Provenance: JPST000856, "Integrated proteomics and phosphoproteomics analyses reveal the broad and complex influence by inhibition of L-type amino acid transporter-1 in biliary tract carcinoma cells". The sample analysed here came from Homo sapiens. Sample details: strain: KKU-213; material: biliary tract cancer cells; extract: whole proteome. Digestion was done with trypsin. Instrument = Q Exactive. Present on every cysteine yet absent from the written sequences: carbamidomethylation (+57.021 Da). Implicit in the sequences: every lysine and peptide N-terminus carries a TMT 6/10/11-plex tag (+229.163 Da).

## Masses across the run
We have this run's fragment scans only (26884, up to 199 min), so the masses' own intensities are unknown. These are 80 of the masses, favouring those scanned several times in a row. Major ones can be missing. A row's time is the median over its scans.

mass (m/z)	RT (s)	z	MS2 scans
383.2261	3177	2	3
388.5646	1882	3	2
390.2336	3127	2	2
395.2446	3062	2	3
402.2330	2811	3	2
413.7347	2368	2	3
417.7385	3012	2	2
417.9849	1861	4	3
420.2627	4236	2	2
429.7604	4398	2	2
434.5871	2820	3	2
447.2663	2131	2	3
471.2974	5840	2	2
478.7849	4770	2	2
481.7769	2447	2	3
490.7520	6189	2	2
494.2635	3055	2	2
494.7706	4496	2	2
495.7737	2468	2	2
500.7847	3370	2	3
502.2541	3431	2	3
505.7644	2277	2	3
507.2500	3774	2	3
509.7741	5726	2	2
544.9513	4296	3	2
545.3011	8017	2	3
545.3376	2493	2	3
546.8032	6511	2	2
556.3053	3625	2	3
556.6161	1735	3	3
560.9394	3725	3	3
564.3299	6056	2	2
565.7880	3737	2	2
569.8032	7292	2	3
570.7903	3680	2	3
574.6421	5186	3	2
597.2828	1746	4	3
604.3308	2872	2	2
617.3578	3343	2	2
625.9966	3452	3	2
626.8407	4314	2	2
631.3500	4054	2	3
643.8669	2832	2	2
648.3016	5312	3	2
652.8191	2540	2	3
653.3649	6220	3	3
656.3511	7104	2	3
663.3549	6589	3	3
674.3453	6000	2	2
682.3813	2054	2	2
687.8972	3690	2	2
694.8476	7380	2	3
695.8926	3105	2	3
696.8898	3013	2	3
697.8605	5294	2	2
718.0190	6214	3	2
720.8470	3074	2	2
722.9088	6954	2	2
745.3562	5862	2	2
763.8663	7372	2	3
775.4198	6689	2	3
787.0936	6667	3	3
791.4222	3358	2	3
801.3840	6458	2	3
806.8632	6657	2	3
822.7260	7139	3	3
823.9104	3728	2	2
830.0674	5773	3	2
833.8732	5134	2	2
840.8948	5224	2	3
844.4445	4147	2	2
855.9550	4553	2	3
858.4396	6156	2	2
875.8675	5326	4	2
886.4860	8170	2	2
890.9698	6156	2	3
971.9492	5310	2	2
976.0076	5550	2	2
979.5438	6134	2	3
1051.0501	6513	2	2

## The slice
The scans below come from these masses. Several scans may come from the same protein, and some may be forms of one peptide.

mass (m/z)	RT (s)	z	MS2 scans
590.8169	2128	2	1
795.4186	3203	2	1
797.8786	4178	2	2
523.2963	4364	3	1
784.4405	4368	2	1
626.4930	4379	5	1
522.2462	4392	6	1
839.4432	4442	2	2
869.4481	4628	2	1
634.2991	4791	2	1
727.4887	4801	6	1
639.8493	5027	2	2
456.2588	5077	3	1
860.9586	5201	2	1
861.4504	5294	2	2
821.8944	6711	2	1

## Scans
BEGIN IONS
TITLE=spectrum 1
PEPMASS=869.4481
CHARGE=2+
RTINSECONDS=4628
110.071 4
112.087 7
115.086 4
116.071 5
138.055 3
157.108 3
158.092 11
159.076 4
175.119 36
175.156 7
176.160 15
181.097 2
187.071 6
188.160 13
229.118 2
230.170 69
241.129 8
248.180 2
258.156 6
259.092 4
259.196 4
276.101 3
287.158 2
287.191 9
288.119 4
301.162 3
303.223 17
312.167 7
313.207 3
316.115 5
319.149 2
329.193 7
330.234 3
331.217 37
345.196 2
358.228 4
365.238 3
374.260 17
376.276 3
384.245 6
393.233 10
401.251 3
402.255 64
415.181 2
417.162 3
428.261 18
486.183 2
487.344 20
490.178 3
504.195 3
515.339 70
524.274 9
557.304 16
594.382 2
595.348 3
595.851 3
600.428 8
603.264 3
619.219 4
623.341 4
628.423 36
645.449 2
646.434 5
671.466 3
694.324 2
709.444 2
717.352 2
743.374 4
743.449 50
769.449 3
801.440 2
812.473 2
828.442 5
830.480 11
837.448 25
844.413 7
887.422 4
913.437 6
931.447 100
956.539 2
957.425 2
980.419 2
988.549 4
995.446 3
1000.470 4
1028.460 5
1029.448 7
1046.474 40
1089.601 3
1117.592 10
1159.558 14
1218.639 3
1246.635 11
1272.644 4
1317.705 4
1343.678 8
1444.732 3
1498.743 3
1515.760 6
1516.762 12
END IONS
Best candidate: TALIN[Deamidated]STGEEVAM[Oxidation]R (confidence 99%)
From: Prelamin-A/C (LMNA, P02545)
What each peak is: 112.087 (R-NH3 immonium), 157.108 (y1-H2O), 158.092 (y1-NH3), 175.119 (y1), 230.170 (whole tag), 258.156 (y2-CH4SO), 288.119 (internal TGE), 303.223 (a1), 316.115 (internal GEE), 329.193 (y3-CH4SO), 331.217 (b1), 374.260 (a2), 384.245 (b2-H2O), 402.255 (b2), 415.181 (internal GEEV), 417.162 (internal TGEE), 428.261 (y4-CH4SO), 487.344 (a3), 515.339 (b3), 557.304 (y5-CH4SO), 600.428 (a4), 628.423 (b4), 743.449 (b5), 812.473 (b6-H2O), 830.480 (b6), 837.448 (precursor-CH4SO²⁺), 844.413 (y8-CH4SO), 931.447 (y9-CH4SO), 988.549 (b8), 995.446 (y9), 1046.474 (y10-CH4SO), 1089.601 (a9), 1117.592 (b9), 1159.558 (y11-CH4SO), 1218.639 (a10), 1246.635 (b10), 1272.644 (y12-CH4SO), 1343.678 (y13-CH4SO)

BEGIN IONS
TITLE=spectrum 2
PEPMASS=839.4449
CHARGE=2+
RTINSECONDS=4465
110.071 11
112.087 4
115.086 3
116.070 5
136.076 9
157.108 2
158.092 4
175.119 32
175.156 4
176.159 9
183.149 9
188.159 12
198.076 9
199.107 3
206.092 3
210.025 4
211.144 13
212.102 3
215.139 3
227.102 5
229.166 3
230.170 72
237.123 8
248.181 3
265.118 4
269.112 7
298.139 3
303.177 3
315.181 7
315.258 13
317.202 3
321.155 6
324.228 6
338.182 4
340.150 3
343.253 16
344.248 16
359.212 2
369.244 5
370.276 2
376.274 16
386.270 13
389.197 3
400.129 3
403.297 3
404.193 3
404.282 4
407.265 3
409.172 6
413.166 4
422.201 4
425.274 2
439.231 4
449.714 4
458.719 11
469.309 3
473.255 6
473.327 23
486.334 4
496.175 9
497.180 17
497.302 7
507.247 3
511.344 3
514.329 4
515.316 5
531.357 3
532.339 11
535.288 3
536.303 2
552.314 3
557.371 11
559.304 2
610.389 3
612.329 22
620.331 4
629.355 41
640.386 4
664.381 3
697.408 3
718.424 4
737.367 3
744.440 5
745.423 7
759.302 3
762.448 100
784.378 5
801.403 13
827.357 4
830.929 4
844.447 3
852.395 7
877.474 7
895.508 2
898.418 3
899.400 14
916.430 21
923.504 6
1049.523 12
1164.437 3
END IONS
Best candidate: RQN[Deamidated]GDDPLLTYR (confidence 99%)
From: Prelamin-A/C (LMNA, P02545)
What each peak is: 112.087 (R-NH3 immonium), 136.076 (Y immonium), 157.108 (y1-H2O), 158.092 (y1-NH3), 175.119 (y1), 183.149 (internal PL-CO), 211.144 (internal PL), 215.139 (internal LT), 230.170 (whole tag), 237.123 (internal TY-CO), 265.118 (internal TY), 321.155 (y2-NH3), 324.228 (internal PLL), 338.182 (y2), 386.270 (b1), 422.201 (y3-NH3), 425.274 (internal PLLT), 439.231 (y3), 449.714 (b6-H2O²⁺), 458.719 (b6²⁺), 486.334 (a2), 497.302 (b2-NH3), 507.247 (b7²⁺), 514.329 (b2), 535.288 (y4-NH3), 552.314 (y4), 612.329 (b3-NH3), 620.331 (b9²⁺), 629.355 (b3), 744.440 (y6-H2O), 745.423 (y6-NH3), 762.448 (y6), 784.378 (b5-NH3), 801.403 (b5), 830.929 (precursor-NH3²⁺), 877.474 (y7), 898.418 (b6-H2O), 899.400 (b6-NH3), 916.430 (b6), 1049.523 (y9)

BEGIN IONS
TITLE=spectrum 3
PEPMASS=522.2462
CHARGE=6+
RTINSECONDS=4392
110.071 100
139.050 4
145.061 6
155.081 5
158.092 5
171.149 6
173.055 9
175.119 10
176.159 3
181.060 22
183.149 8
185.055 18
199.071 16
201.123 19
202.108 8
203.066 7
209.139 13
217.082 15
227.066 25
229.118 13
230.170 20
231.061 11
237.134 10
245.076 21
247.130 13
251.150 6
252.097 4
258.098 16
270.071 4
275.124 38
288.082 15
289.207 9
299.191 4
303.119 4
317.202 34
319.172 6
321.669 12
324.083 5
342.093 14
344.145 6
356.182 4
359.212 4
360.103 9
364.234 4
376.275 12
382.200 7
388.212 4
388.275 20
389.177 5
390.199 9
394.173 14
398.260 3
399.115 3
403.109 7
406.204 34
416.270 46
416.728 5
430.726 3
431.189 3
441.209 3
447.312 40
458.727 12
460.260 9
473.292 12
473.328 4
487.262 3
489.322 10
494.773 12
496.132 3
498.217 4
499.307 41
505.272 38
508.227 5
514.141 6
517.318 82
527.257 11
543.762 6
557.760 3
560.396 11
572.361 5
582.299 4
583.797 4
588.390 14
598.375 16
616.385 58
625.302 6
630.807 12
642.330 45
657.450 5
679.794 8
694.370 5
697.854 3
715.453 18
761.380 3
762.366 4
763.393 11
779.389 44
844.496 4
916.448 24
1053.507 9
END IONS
Best candidate: SVTVVEDDEDEDGDDLLHHHHVSGSR (confidence 99%)
From: a variant or close relative of Prelamin-A/C (LMNA, P02545)
What each peak is: 110.071 (H immonium), 145.061 (internal SG), 158.092 (y1-NH3), 173.055 (internal DG), 175.119 (y1), 201.123 (internal VT), 203.066 (internal DD-CO), 209.139 (internal HV-CO), 217.082 (internal ED-CO), 227.066 (internal ED-H2O), 229.118 (internal VE), 230.170 (whole tag), 231.061 (internal DD), 237.134 (internal HV), 245.076 (internal ED), 247.130 (internal HH-CO), 251.150 (internal LH), 275.124 (internal HH), 288.082 (internal DGD), 289.207 (a1), 317.202 (b1), 319.172 (y3), 321.669 (y6²⁺), 342.093 (internal EDD-H2O), 344.145 (internal VED), 360.103 (internal EDD), 364.234 (internal LLH), 388.212 (internal LHH), 388.275 (a2), 389.177 (y4-NH3), 390.199 (y7²⁺), 398.260 (b2-H2O), 403.109 (internal DGDD), 406.204 (y4), 416.270 (b2), 458.727 (y8²⁺), 487.262 (y5-H2O), 489.322 (a3), 499.307 (b3-H2O), 505.272 (y5), 517.318 (b3), 527.257 (y9²⁺), 583.797 (y10²⁺), 588.390 (a4), 598.375 (b4-H2O), 616.385 (b4), 625.302 (y6-NH3), 642.330 (y6), 697.854 (y12²⁺), 715.453 (b5), 761.380 (y7-H2O), 762.366 (y7-NH3), 779.389 (y7), 844.496 (b6), 916.448 (y8), 1053.507 (y9)

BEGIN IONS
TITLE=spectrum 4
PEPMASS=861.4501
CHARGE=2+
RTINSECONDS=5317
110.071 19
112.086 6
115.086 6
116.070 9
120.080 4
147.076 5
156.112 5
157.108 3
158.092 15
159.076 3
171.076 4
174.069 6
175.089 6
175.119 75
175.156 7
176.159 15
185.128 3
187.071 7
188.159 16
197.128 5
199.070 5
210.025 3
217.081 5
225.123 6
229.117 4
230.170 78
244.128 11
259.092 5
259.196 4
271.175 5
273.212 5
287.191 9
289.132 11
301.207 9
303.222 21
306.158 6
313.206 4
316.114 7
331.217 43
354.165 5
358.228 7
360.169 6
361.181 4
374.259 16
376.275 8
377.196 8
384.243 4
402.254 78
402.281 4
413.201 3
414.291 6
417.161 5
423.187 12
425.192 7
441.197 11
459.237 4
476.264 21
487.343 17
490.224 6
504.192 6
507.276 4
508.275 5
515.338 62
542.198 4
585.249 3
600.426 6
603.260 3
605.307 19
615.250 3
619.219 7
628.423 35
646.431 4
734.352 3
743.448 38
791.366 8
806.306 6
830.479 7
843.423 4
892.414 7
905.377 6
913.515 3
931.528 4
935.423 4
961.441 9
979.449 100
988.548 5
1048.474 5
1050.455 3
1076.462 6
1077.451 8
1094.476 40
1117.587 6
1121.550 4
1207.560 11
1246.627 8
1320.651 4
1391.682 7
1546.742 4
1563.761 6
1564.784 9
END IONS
Against scan 1, the neutral mass is about 16.00 Da lighter. The peaks in common include scan 1's b3, b4, b5, b6, b8, b9, b10 and y1. Moved by the same mass: that scan's y9 to 979.449.
Best candidate: TALIN[Deamidated]STGEEVAMR (confidence 99%)
From: Prelamin-A/C (LMNA, P02545)
What each peak is: 112.086 (R-NH3 immonium), 157.108 (y1-H2O), 158.092 (y1-NH3), 159.076 (internal TG), 175.119 (y1), 185.128 (internal AL), 187.071 (internal GE), 229.117 (internal IN[Deamidated]), 230.170 (whole tag), 259.092 (internal EE), 289.132 (y2-NH3), 303.222 (a1), 306.158 (y2), 316.114 (internal GEE), 331.217 (b1), 360.169 (y3-NH3), 374.259 (a2), 377.196 (y3), 384.243 (b2-H2O), 402.254 (b2), 417.161 (internal TGEE), 459.237 (y4-NH3), 476.264 (y4), 487.343 (a3), 490.224 (y9²⁺), 515.338 (b3), 600.426 (a4), 605.307 (y5), 628.423 (b4), 734.352 (y6), 743.448 (b5), 791.366 (y7), 830.479 (b6), 892.414 (y8), 913.515 (b7-H2O), 931.528 (b7), 961.441 (y9-H2O), 979.449 (y9), 988.548 (b8), 1076.462 (y10-H2O), 1077.451 (y10-NH3), 1094.476 (y10), 1117.587 (b9), 1207.560 (y11), 1246.627 (b10), 1320.651 (y12), 1391.682 (y13)

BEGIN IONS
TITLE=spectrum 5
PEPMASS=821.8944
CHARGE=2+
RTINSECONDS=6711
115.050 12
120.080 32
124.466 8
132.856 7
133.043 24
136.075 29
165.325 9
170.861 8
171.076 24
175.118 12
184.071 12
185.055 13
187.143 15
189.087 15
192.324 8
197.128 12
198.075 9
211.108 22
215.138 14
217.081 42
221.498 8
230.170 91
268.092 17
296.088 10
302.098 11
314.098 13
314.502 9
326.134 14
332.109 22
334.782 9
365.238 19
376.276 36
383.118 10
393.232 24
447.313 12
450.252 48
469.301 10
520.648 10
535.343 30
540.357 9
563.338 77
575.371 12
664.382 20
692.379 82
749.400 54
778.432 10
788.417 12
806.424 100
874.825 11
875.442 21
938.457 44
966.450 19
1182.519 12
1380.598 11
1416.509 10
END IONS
Best candidate: YGLEGGCTDDTLL (confidence 99%)
From: Adiponectin receptor protein 1 (ADIPOR1, Q96A54)
What each peak is: 115.050 (internal GG), 133.043 (C(cam) immonium), 136.075 (Y immonium), 187.143 (internal TL-CO), 189.087 (internal TD-CO), 197.128 (internal TL-H2O), 215.138 (internal TL), 217.081 (internal TD), 230.170 (whole tag), 314.098 (internal TDD-H2O), 332.109 (internal TDD), 365.238 (a1), 393.232 (b1), 450.252 (b2), 535.343 (a3), 563.338 (b3), 664.382 (a4), 692.379 (b4), 749.400 (b5), 778.432 (a6), 788.417 (b6-H2O), 806.424 (b6), 938.457 (a7), 966.450 (b7), 1182.519 (b9), 1380.598 (b11-H2O)

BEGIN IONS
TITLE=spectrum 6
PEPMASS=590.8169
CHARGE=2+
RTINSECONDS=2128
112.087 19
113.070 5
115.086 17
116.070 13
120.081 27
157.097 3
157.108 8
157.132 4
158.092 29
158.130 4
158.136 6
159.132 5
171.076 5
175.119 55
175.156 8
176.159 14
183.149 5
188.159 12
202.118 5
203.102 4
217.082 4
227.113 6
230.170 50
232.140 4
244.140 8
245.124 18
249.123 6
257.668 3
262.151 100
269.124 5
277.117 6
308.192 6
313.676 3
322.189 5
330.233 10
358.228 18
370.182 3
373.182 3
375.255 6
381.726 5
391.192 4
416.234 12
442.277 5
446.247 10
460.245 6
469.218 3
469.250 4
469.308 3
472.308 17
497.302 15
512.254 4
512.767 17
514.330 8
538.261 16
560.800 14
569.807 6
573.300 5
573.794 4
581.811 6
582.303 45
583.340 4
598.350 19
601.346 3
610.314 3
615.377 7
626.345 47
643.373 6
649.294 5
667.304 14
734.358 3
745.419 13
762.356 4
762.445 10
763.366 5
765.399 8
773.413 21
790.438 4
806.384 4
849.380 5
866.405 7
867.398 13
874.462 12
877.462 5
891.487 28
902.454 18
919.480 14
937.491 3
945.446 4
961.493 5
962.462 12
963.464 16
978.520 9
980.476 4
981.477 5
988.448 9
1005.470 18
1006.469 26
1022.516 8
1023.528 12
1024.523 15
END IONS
Best candidate: QREFESR (confidence 99%)
From: Prelamin-A/C (LMNA, P02545)
What each peak is: 112.087 (R-NH3 immonium), 120.081 (F immonium), 157.108 (y1-H2O), 158.092 (y1-NH3), 175.119 (y1), 217.082 (internal ES), 230.170 (whole tag), 244.140 (y2-H2O), 245.124 (y2-NH3), 249.123 (internal EF-CO), 262.151 (y2), 277.117 (internal EF), 330.233 (a1), 358.228 (b1), 373.182 (y3-H2O), 391.192 (y3), 460.245 (b5²⁺), 497.302 (b2-NH3), 514.330 (b2), 538.261 (y4), 581.811 (precursor-H2O²⁺), 582.303 (precursor-NH3²⁺), 615.377 (a3), 626.345 (b3-NH3), 643.373 (b3), 649.294 (y5-H2O), 667.304 (y5), 762.445 (a4), 773.413 (b4-NH3), 790.438 (b4), 806.384 (y6-NH3), 891.487 (a5), 902.454 (b5-NH3), 919.480 (b5)

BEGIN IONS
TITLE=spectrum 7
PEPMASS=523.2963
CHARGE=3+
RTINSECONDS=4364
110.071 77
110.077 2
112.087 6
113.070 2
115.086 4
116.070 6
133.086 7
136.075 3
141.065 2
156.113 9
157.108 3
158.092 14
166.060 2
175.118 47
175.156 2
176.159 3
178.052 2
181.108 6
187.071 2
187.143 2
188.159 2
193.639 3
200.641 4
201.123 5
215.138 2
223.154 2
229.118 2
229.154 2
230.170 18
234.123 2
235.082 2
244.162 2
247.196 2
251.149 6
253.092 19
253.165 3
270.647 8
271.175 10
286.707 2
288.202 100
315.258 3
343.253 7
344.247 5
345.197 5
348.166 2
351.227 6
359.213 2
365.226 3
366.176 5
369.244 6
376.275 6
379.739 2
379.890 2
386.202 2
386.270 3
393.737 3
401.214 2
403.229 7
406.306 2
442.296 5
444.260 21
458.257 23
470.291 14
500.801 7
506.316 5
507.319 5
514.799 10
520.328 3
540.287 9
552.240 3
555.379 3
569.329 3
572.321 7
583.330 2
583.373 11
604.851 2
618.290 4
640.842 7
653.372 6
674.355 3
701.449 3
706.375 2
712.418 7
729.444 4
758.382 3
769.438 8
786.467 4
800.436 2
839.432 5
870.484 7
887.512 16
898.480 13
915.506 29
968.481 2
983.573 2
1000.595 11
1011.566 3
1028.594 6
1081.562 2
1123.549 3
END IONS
Best candidate: RTLEGELHDLR (confidence 99%)
From: Prelamin-A/C (LMNA, P02545)
What each peak is: 110.071 (H immonium), 112.087 (R-NH3 immonium), 157.108 (y1-H2O), 158.092 (y1-NH3), 175.118 (y1), 187.071 (internal EG), 187.143 (internal TL-CO), 193.639 (b1²⁺), 201.123 (internal DL-CO), 215.138 (internal TL), 223.154 (internal LH-CO), 229.118 (internal DL), 230.170 (whole tag), 244.162 (b2²⁺), 251.149 (internal LH), 253.092 (internal HD), 270.647 (y4²⁺), 271.175 (y2-NH3), 288.202 (y2), 365.226 (b4²⁺), 366.176 (internal LHD), 386.202 (y3-NH3), 386.270 (b1), 393.737 (b5²⁺), 403.229 (y3), 458.257 (b6²⁺), 470.291 (b2-NH3), 514.799 (b7²⁺), 540.287 (y4), 583.330 (b8²⁺), 583.373 (b3-NH3), 640.842 (b9²⁺), 653.372 (y5), 701.449 (a4), 712.418 (b4-NH3), 729.444 (b4), 769.438 (b5-NH3), 786.467 (b5), 839.432 (y7), 887.512 (a6), 898.480 (b6-NH3), 915.506 (b6), 968.481 (y8), 1000.595 (a7), 1011.566 (b7-NH3), 1028.594 (b7), 1081.562 (y9)

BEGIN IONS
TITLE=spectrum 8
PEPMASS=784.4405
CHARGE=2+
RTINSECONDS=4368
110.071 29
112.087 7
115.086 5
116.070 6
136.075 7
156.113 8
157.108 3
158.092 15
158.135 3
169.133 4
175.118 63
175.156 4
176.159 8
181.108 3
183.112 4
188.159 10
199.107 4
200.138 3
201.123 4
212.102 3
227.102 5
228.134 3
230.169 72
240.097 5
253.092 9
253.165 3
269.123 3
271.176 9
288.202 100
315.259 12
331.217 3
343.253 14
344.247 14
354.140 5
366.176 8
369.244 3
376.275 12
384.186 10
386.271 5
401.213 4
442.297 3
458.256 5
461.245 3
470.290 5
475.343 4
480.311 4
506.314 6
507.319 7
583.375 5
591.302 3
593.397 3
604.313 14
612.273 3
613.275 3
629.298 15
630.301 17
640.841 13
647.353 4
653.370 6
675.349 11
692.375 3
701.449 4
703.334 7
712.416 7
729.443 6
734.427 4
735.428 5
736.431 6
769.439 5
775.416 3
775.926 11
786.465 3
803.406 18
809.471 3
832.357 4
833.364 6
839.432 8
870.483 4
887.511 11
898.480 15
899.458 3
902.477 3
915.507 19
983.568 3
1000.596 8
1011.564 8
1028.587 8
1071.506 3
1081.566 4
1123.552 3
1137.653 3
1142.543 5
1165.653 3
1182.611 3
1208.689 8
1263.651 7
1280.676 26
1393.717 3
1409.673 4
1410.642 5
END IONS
Same neutral mass as scan 7, at another charge and at about the same time. Shared peaks include scan 7's b6²⁺, b7, b9²⁺, y1, y2, y5, y7 and y9.
Best candidate: RTLEGELHDLR (confidence 99%)
From: Prelamin-A/C (LMNA, P02545)
What each peak is: 110.071 (H immonium), 112.087 (R-NH3 immonium), 157.108 (y1-H2O), 158.092 (y1-NH3), 175.118 (y1), 230.169 (whole tag), 253.092 (internal HD), 271.176 (y2-NH3), 288.202 (y2), 366.176 (internal LHD), 386.271 (b1), 458.256 (b6²⁺), 470.290 (b2-NH3), 583.375 (b3-NH3), 640.841 (b9²⁺), 653.370 (y5), 701.449 (a4), 712.416 (b4-NH3), 729.443 (b4), 769.439 (b5-NH3), 775.926 (precursor-NH3²⁺), 786.465 (b5), 839.432 (y7), 887.511 (a6), 898.480 (b6-NH3), 915.507 (b6), 1000.596 (a7), 1011.564 (b7-NH3), 1028.587 (b7), 1081.566 (y9), 1137.653 (a8), 1165.653 (b8), 1182.611 (y10), 1263.651 (b9-NH3), 1280.676 (b9)

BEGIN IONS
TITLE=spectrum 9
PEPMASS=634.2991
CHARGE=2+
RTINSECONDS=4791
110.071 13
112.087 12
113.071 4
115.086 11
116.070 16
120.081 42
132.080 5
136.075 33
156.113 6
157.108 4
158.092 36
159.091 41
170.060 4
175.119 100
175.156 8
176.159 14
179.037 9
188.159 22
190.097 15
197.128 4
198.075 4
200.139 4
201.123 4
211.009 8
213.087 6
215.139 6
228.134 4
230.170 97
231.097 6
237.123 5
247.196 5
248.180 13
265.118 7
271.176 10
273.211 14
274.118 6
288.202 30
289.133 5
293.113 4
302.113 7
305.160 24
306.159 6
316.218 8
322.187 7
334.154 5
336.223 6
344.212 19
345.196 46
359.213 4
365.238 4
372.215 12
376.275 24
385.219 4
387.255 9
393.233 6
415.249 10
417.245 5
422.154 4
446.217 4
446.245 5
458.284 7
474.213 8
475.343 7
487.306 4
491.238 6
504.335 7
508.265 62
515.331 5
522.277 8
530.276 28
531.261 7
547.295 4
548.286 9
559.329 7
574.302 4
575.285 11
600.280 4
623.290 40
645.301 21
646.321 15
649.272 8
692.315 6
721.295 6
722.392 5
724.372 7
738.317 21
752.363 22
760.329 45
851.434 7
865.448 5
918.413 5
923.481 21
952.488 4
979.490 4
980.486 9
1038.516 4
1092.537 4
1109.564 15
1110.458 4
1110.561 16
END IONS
Best candidate: NADN[Deamidated]DWFR (confidence 99%)
From: Ubiquitin-fold modifier-conjugating enzyme 1 (UFC1, Q9Y3C8)
What each peak is: 112.087 (R-NH3 immonium), 120.081 (F immonium), 157.108 (y1-H2O), 158.092 (y1-NH3), 159.091 (W immonium), 175.119 (y1), 230.170 (whole tag), 305.160 (y2-NH3), 316.218 (a1), 322.187 (y2), 344.212 (b1), 387.255 (a2), 415.249 (b2), 491.238 (y3-NH3), 508.265 (y3), 530.276 (b3), 623.290 (y4), 645.301 (b4), 721.295 (y5-NH3), 738.317 (y5), 760.329 (b5)

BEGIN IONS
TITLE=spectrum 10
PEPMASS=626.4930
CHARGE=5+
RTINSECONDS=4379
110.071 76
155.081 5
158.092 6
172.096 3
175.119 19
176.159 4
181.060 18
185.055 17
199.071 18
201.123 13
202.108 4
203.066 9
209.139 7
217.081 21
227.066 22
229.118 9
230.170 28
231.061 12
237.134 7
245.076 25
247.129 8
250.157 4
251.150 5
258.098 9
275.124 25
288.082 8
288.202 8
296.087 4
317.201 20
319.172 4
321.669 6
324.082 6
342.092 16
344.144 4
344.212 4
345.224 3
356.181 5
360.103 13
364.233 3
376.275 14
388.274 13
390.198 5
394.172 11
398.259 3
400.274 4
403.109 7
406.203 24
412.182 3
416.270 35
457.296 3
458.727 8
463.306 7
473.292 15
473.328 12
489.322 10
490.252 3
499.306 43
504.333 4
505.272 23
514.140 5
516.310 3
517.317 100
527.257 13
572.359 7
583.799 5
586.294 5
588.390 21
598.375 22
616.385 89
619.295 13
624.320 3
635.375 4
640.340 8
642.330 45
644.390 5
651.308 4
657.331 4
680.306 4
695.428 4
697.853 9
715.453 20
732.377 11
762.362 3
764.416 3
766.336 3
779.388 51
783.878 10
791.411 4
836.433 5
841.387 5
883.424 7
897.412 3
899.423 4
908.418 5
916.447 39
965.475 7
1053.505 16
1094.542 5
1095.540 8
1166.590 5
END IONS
Same neutral mass as scan 3, in a different charge state and at about the same time. Recurring here: that scan's y7, y7²⁺, y8, y8²⁺, y9, y9²⁺, y10²⁺ and y12²⁺.
Best candidate: SVTVVEDDEDEDGDDLLHHHHVSGSR (confidence 99%)
From: a variant or close relative of Prelamin-A/C (LMNA, P02545)
What each peak is: 110.071 (H immonium), 158.092 (y1-NH3), 175.119 (y1), 201.123 (internal VT), 203.066 (internal DD-CO), 209.139 (internal HV-CO), 217.081 (internal ED-CO), 227.066 (internal ED-H2O), 229.118 (internal VE), 230.170 (whole tag), 231.061 (internal DD), 237.134 (internal HV), 245.076 (internal ED), 247.129 (internal HH-CO), 251.150 (internal LH), 275.124 (internal HH), 288.082 (internal DGD), 317.201 (b1), 319.172 (y3), 321.669 (y6²⁺), 342.092 (internal EDD-H2O), 344.144 (internal VED), 360.103 (internal EDD), 364.233 (internal LLH), 388.274 (a2), 390.198 (y7²⁺), 398.259 (b2-H2O), 403.109 (internal DGDD), 406.203 (y4), 412.182 (internal HHH), 416.270 (b2), 458.727 (y8²⁺), 489.322 (a3), 499.306 (b3-H2O), 505.272 (y5), 517.317 (b3), 527.257 (y9²⁺), 583.799 (y10²⁺), 588.390 (a4), 598.375 (b4-H2O), 616.385 (b4), 624.320 (y6-H2O), 640.340 (y11²⁺), 642.330 (y6), 697.853 (y12²⁺), 715.453 (b5), 762.362 (y7-NH3), 779.388 (y7), 783.878 (y14²⁺), 841.387 (y15²⁺), 899.423 (y8-NH3), 908.418 (b22³⁺), 916.447 (y8), 1053.505 (y9), 1166.590 (y10)

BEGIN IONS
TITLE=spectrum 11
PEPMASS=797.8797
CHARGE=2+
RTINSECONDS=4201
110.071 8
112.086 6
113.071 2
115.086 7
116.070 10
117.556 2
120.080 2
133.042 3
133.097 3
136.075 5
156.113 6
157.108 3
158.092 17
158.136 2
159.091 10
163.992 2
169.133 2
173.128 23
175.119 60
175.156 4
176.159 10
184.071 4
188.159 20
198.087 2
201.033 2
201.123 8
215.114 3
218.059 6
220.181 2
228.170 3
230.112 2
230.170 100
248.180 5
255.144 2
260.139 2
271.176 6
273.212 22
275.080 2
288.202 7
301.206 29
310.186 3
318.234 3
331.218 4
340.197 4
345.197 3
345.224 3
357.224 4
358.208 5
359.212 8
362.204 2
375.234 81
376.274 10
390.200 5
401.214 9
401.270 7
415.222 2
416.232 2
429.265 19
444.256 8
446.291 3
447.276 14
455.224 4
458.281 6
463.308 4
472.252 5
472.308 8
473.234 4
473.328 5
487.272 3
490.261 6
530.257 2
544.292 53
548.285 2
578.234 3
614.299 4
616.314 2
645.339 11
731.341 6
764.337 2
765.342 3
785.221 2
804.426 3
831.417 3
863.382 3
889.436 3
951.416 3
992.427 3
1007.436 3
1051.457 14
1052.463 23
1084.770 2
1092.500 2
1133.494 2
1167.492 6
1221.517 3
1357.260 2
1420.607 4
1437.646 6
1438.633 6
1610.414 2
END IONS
Best candidate: AQN[Deamidated]TWGCGN[Deamidated]SLR (confidence 99%)
From: Prelamin-A/C (LMNA, P02545)
What each peak is: 112.086 (R-NH3 immonium), 133.042 (C(cam) immonium), 157.108 (y1-H2O), 158.092 (y1-NH3), 159.091 (W immonium), 173.128 (internal SL-CO), 175.119 (y1), 201.123 (internal SL), 218.059 (internal GC), 230.170 (whole tag), 271.176 (y2-NH3), 273.212 (a1), 275.080 (internal GCG), 288.202 (y2), 301.206 (b1), 357.224 (y3-H2O), 358.208 (y3-NH3), 375.234 (y3), 401.270 (a2), 429.265 (b2), 472.252 (y4-H2O), 473.234 (y4-NH3), 490.261 (y4), 530.257 (y5-NH3), 544.292 (b3), 645.339 (b4), 764.337 (y7), 831.417 (b5), 1051.457 (y9)

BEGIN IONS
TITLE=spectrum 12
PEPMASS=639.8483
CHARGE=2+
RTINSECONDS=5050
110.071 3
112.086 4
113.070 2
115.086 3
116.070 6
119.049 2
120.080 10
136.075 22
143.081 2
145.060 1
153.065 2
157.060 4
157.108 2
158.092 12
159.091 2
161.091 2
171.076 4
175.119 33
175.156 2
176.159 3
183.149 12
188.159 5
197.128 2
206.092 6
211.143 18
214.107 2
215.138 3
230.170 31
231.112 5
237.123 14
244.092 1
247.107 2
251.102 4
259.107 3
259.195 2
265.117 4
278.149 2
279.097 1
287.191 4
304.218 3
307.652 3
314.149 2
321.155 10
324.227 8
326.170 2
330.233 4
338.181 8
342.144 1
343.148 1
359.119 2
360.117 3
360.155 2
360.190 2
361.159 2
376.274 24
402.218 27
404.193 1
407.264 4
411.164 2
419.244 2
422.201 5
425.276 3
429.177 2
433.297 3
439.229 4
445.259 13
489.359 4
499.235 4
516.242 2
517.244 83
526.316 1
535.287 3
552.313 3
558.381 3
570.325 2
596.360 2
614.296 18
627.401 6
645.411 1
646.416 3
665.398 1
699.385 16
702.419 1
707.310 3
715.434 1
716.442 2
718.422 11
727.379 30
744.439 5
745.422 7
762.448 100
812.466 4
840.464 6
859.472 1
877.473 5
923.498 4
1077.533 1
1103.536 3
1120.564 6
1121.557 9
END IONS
Against scan 2, this peptide measures about 399.19 Da lighter. The peaks in common include scan 2's y1, y2, y3, y4, y6 and y7. Moved by the same mass: that scan's b5 to 402.218 (b2 here), b6 to 517.244 (b3 here).
Best candidate: GDDPLLTYR (confidence 99%)
From: Prelamin-A/C (LMNA, P02545)
What each peak is: 112.086 (R-NH3 immonium), 136.075 (Y immonium), 157.108 (y1-H2O), 158.092 (y1-NH3), 175.119 (y1), 183.149 (internal PL-CO), 197.128 (internal LT-H2O), 211.143 (internal PL), 215.138 (internal LT), 230.170 (whole tag), 237.123 (internal TY-CO), 247.107 (internal TY-H2O), 259.195 (a1), 265.117 (internal TY), 287.191 (b1), 321.155 (y2-NH3), 324.227 (internal PLL), 326.170 (internal DPL), 338.181 (y2), 402.218 (b2), 422.201 (y3-NH3), 425.276 (internal PLLT), 439.229 (y3), 499.235 (b3-H2O), 517.244 (b3), 535.287 (y4-NH3), 552.313 (y4), 614.296 (b4), 665.398 (y5), 699.385 (a5), 727.379 (b5), 744.439 (y6-H2O), 745.422 (y6-NH3), 762.448 (y6), 812.466 (a6), 840.464 (b6), 859.472 (y7-H2O), 877.473 (y7), 923.498 (b7-H2O)

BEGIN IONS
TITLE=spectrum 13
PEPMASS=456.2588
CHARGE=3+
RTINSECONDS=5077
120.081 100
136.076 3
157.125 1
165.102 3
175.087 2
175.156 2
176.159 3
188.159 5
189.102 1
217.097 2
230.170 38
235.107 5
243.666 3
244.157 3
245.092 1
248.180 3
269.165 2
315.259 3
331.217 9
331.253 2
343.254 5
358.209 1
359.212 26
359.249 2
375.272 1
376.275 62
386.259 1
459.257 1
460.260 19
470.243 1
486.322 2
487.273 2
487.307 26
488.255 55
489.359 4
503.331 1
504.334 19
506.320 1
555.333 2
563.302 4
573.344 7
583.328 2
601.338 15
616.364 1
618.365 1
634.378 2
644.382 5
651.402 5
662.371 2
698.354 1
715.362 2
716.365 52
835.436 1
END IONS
Best candidate: EELDFQK (confidence 99%)
From: Prelamin-A/C (LMNA, P02545)
What each peak is: 120.081 (F immonium), 230.170 (whole tag), 244.157 (y2-NH3²⁺), 331.217 (a1), 359.212 (b1), 359.249 (y1-NH3), 376.275 (y1), 460.260 (a2), 470.243 (b2-H2O), 486.322 (y2-H2O), 487.307 (y2-NH3), 488.255 (b2), 504.334 (y2), 573.344 (a3), 583.328 (b3-H2O), 601.338 (b3), 634.378 (y3-NH3), 651.402 (y3), 698.354 (b4-H2O), 716.365 (b4)

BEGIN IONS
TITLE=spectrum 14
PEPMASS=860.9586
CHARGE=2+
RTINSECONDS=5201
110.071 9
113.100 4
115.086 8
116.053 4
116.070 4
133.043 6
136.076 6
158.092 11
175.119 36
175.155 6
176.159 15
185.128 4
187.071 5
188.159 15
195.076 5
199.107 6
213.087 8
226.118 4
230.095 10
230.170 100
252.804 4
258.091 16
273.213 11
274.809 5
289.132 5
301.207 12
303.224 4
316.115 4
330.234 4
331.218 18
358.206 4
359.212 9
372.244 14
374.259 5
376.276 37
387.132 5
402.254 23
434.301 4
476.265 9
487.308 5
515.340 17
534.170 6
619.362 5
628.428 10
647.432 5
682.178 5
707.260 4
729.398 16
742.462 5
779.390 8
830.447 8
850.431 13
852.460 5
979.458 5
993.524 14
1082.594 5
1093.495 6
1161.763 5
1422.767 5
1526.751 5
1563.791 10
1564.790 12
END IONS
Compared with scan 4, the neutral mass is about 0.98 Da lighter. The peaks in common include scan 4's b1, b2, b3, b4, y1, y4 and y9. Shifted by that mass: that scan's b5 to 742.462, y10 to 1093.495.
Best candidate: TALINSTGEEVAMR (confidence 99%)
From: Prelamin-A/C (LMNA, P02545)
What each peak is: 158.092 (y1-NH3), 175.119 (y1), 230.170 (whole tag), 289.132 (y2-NH3), 303.224 (a1), 316.115 (internal GEE), 331.218 (b1), 374.259 (a2), 402.254 (b2), 476.265 (y4), 515.340 (b3), 628.428 (b4), 742.462 (b5), 979.458 (y9), 1093.495 (y10)

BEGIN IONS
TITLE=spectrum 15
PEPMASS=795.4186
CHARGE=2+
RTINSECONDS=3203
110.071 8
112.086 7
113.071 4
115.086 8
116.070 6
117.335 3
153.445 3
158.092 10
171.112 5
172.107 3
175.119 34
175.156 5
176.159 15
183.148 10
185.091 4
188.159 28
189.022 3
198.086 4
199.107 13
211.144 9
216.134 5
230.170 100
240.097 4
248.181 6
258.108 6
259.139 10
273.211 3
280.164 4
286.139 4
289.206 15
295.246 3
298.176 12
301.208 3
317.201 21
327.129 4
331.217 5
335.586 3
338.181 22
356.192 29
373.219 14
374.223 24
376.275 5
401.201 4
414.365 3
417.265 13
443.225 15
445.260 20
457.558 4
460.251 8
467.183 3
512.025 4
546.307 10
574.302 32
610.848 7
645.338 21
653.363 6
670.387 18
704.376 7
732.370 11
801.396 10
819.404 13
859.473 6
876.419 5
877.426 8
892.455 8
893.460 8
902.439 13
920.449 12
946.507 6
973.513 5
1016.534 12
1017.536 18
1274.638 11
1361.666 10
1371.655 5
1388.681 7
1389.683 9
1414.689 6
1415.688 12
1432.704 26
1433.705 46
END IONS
Best candidate: SGAQ[Deamidated]ASSTPLSPTR (confidence 99%)
From: Prelamin-A/C (LMNA, P02545)
What each peak is: 112.086 (R-NH3 immonium), 158.092 (y1-NH3), 175.119 (y1), 230.170 (whole tag), 258.108 (internal GAQ[Deamidated]), 259.139 (y2-NH3), 280.164 (internal PLS-H2O), 286.139 (internal STP), 289.206 (a1), 298.176 (internal PLS), 317.201 (b1), 356.192 (y3-NH3), 373.219 (y3), 374.223 (b2), 417.265 (a3), 443.225 (y4-NH3), 445.260 (b3), 460.251 (y4), 546.307 (a4), 574.302 (b4), 645.338 (b5), 653.363 (y6-NH3), 670.387 (y6), 704.376 (a6), 732.370 (b6), 801.396 (b7-H2O), 819.404 (b7), 892.455 (a8), 893.460 (a8 13C), 902.439 (b8-H2O), 920.449 (b8), 1016.534 (y10)

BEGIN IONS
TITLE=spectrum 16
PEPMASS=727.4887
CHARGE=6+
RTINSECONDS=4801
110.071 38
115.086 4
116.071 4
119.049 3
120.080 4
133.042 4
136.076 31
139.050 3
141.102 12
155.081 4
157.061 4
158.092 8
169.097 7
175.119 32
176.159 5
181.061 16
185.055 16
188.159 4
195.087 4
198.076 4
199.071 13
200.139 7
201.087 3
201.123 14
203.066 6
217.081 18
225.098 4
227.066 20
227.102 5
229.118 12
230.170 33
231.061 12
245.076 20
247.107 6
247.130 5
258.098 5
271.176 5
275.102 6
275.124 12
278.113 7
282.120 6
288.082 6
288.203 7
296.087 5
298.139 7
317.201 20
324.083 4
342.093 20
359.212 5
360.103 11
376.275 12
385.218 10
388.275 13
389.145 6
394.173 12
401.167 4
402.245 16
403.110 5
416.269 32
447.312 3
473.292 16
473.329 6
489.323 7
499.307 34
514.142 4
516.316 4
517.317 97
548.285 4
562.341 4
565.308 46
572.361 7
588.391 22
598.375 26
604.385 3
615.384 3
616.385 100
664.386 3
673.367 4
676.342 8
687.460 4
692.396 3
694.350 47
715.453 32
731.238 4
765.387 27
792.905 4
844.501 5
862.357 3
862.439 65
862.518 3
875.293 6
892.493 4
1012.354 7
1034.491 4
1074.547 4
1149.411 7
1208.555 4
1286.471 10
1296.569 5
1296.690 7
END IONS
Best candidate: SVTVVEDDEDEDGDDLLHHHHGSHCSSSGDPAEYNLR (confidence 90%)
From: Prelamin-A/C (LMNA, P02545)
What each peak is: 110.071 (H immonium), 133.042 (C(cam) immonium), 136.076 (Y immonium), 141.102 (internal PA-CO), 158.092 (y1-NH3), 169.097 (internal PA), 175.119 (y1), 195.087 (internal HG), 201.087 (internal AE), 201.123 (internal VT), 203.066 (internal DD-CO), 217.081 (internal ED-CO), 225.098 (internal SH), 227.066 (internal ED-H2O), 229.118 (internal VE), 230.170 (whole tag), 231.061 (internal DD), 245.076 (internal ED), 247.130 (internal HH-CO), 271.176 (y2-NH3), 275.124 (internal HH), 278.113 (internal YN), 282.120 (internal HGS), 288.082 (internal DGD), 288.203 (y2), 298.139 (internal PAE), 317.201 (b1), 342.093 (internal EDD-H2O), 360.103 (internal EDD), 385.218 (y3-NH3), 388.275 (a2), 401.167 (internal GDDL), 402.245 (y3), 403.110 (internal DGDD), 416.269 (b2), 489.323 (a3), 499.307 (b3-H2O), 517.317 (b3), 548.285 (y4-NH3), 565.308 (y4), 588.391 (a4), 598.375 (b4-H2O), 616.385 (b4), 676.342 (y5-H2O), 687.460 (a5), 694.350 (y5), 715.453 (b5), 765.387 (y6), 844.501 (b6), 862.439 (y7), 1034.491 (y9), 1074.547 (b8), 1208.555 (y11)

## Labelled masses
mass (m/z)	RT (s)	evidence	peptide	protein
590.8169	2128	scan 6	QREFESR	LMNA
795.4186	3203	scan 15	SGAQ[Deamidated]ASSTPLSPTR	LMNA
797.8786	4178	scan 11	AQN[Deamidated]TWGCGN[Deamidated]SLR	LMNA
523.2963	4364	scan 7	RTLEGELHDLR	LMNA
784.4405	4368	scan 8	RTLEGELHDLR	LMNA
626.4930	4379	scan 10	SVTVVEDDEDEDGDDLLHHHHVSGSR	a variant or close relative of LMNA
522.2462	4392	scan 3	SVTVVEDDEDEDGDDLLHHHHVSGSR	a variant or close relative of LMNA
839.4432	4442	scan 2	RQN[Deamidated]GDDPLLTYR	LMNA
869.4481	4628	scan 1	TALIN[Deamidated]STGEEVAM[Oxidation]R	LMNA
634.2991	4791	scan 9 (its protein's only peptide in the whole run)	NADN[Deamidated]DWFR	UFC1 (rests on one peptide)
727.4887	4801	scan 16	SVTVVEDDEDEDGDDLLHHHHGSHCSSSGDPAEYNLR	LMNA
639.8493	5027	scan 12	GDDPLLTYR	LMNA
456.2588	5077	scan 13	EELDFQK	LMNA
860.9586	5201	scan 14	TALINSTGEEVAMR	LMNA
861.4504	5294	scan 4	TALIN[Deamidated]STGEEVAMR	LMNA
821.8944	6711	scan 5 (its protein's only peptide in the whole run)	YGLEGGCTDDTLL	ADIPOR1 (rests on one peptide)

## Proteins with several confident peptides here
- Scans 1, 2, 3, 4, 6, 7, 8, 10, 11, 12, 13, 14, 15 and 16: 10 peptides of Prelamin-A/C (LMNA, P02545) or of its close relatives.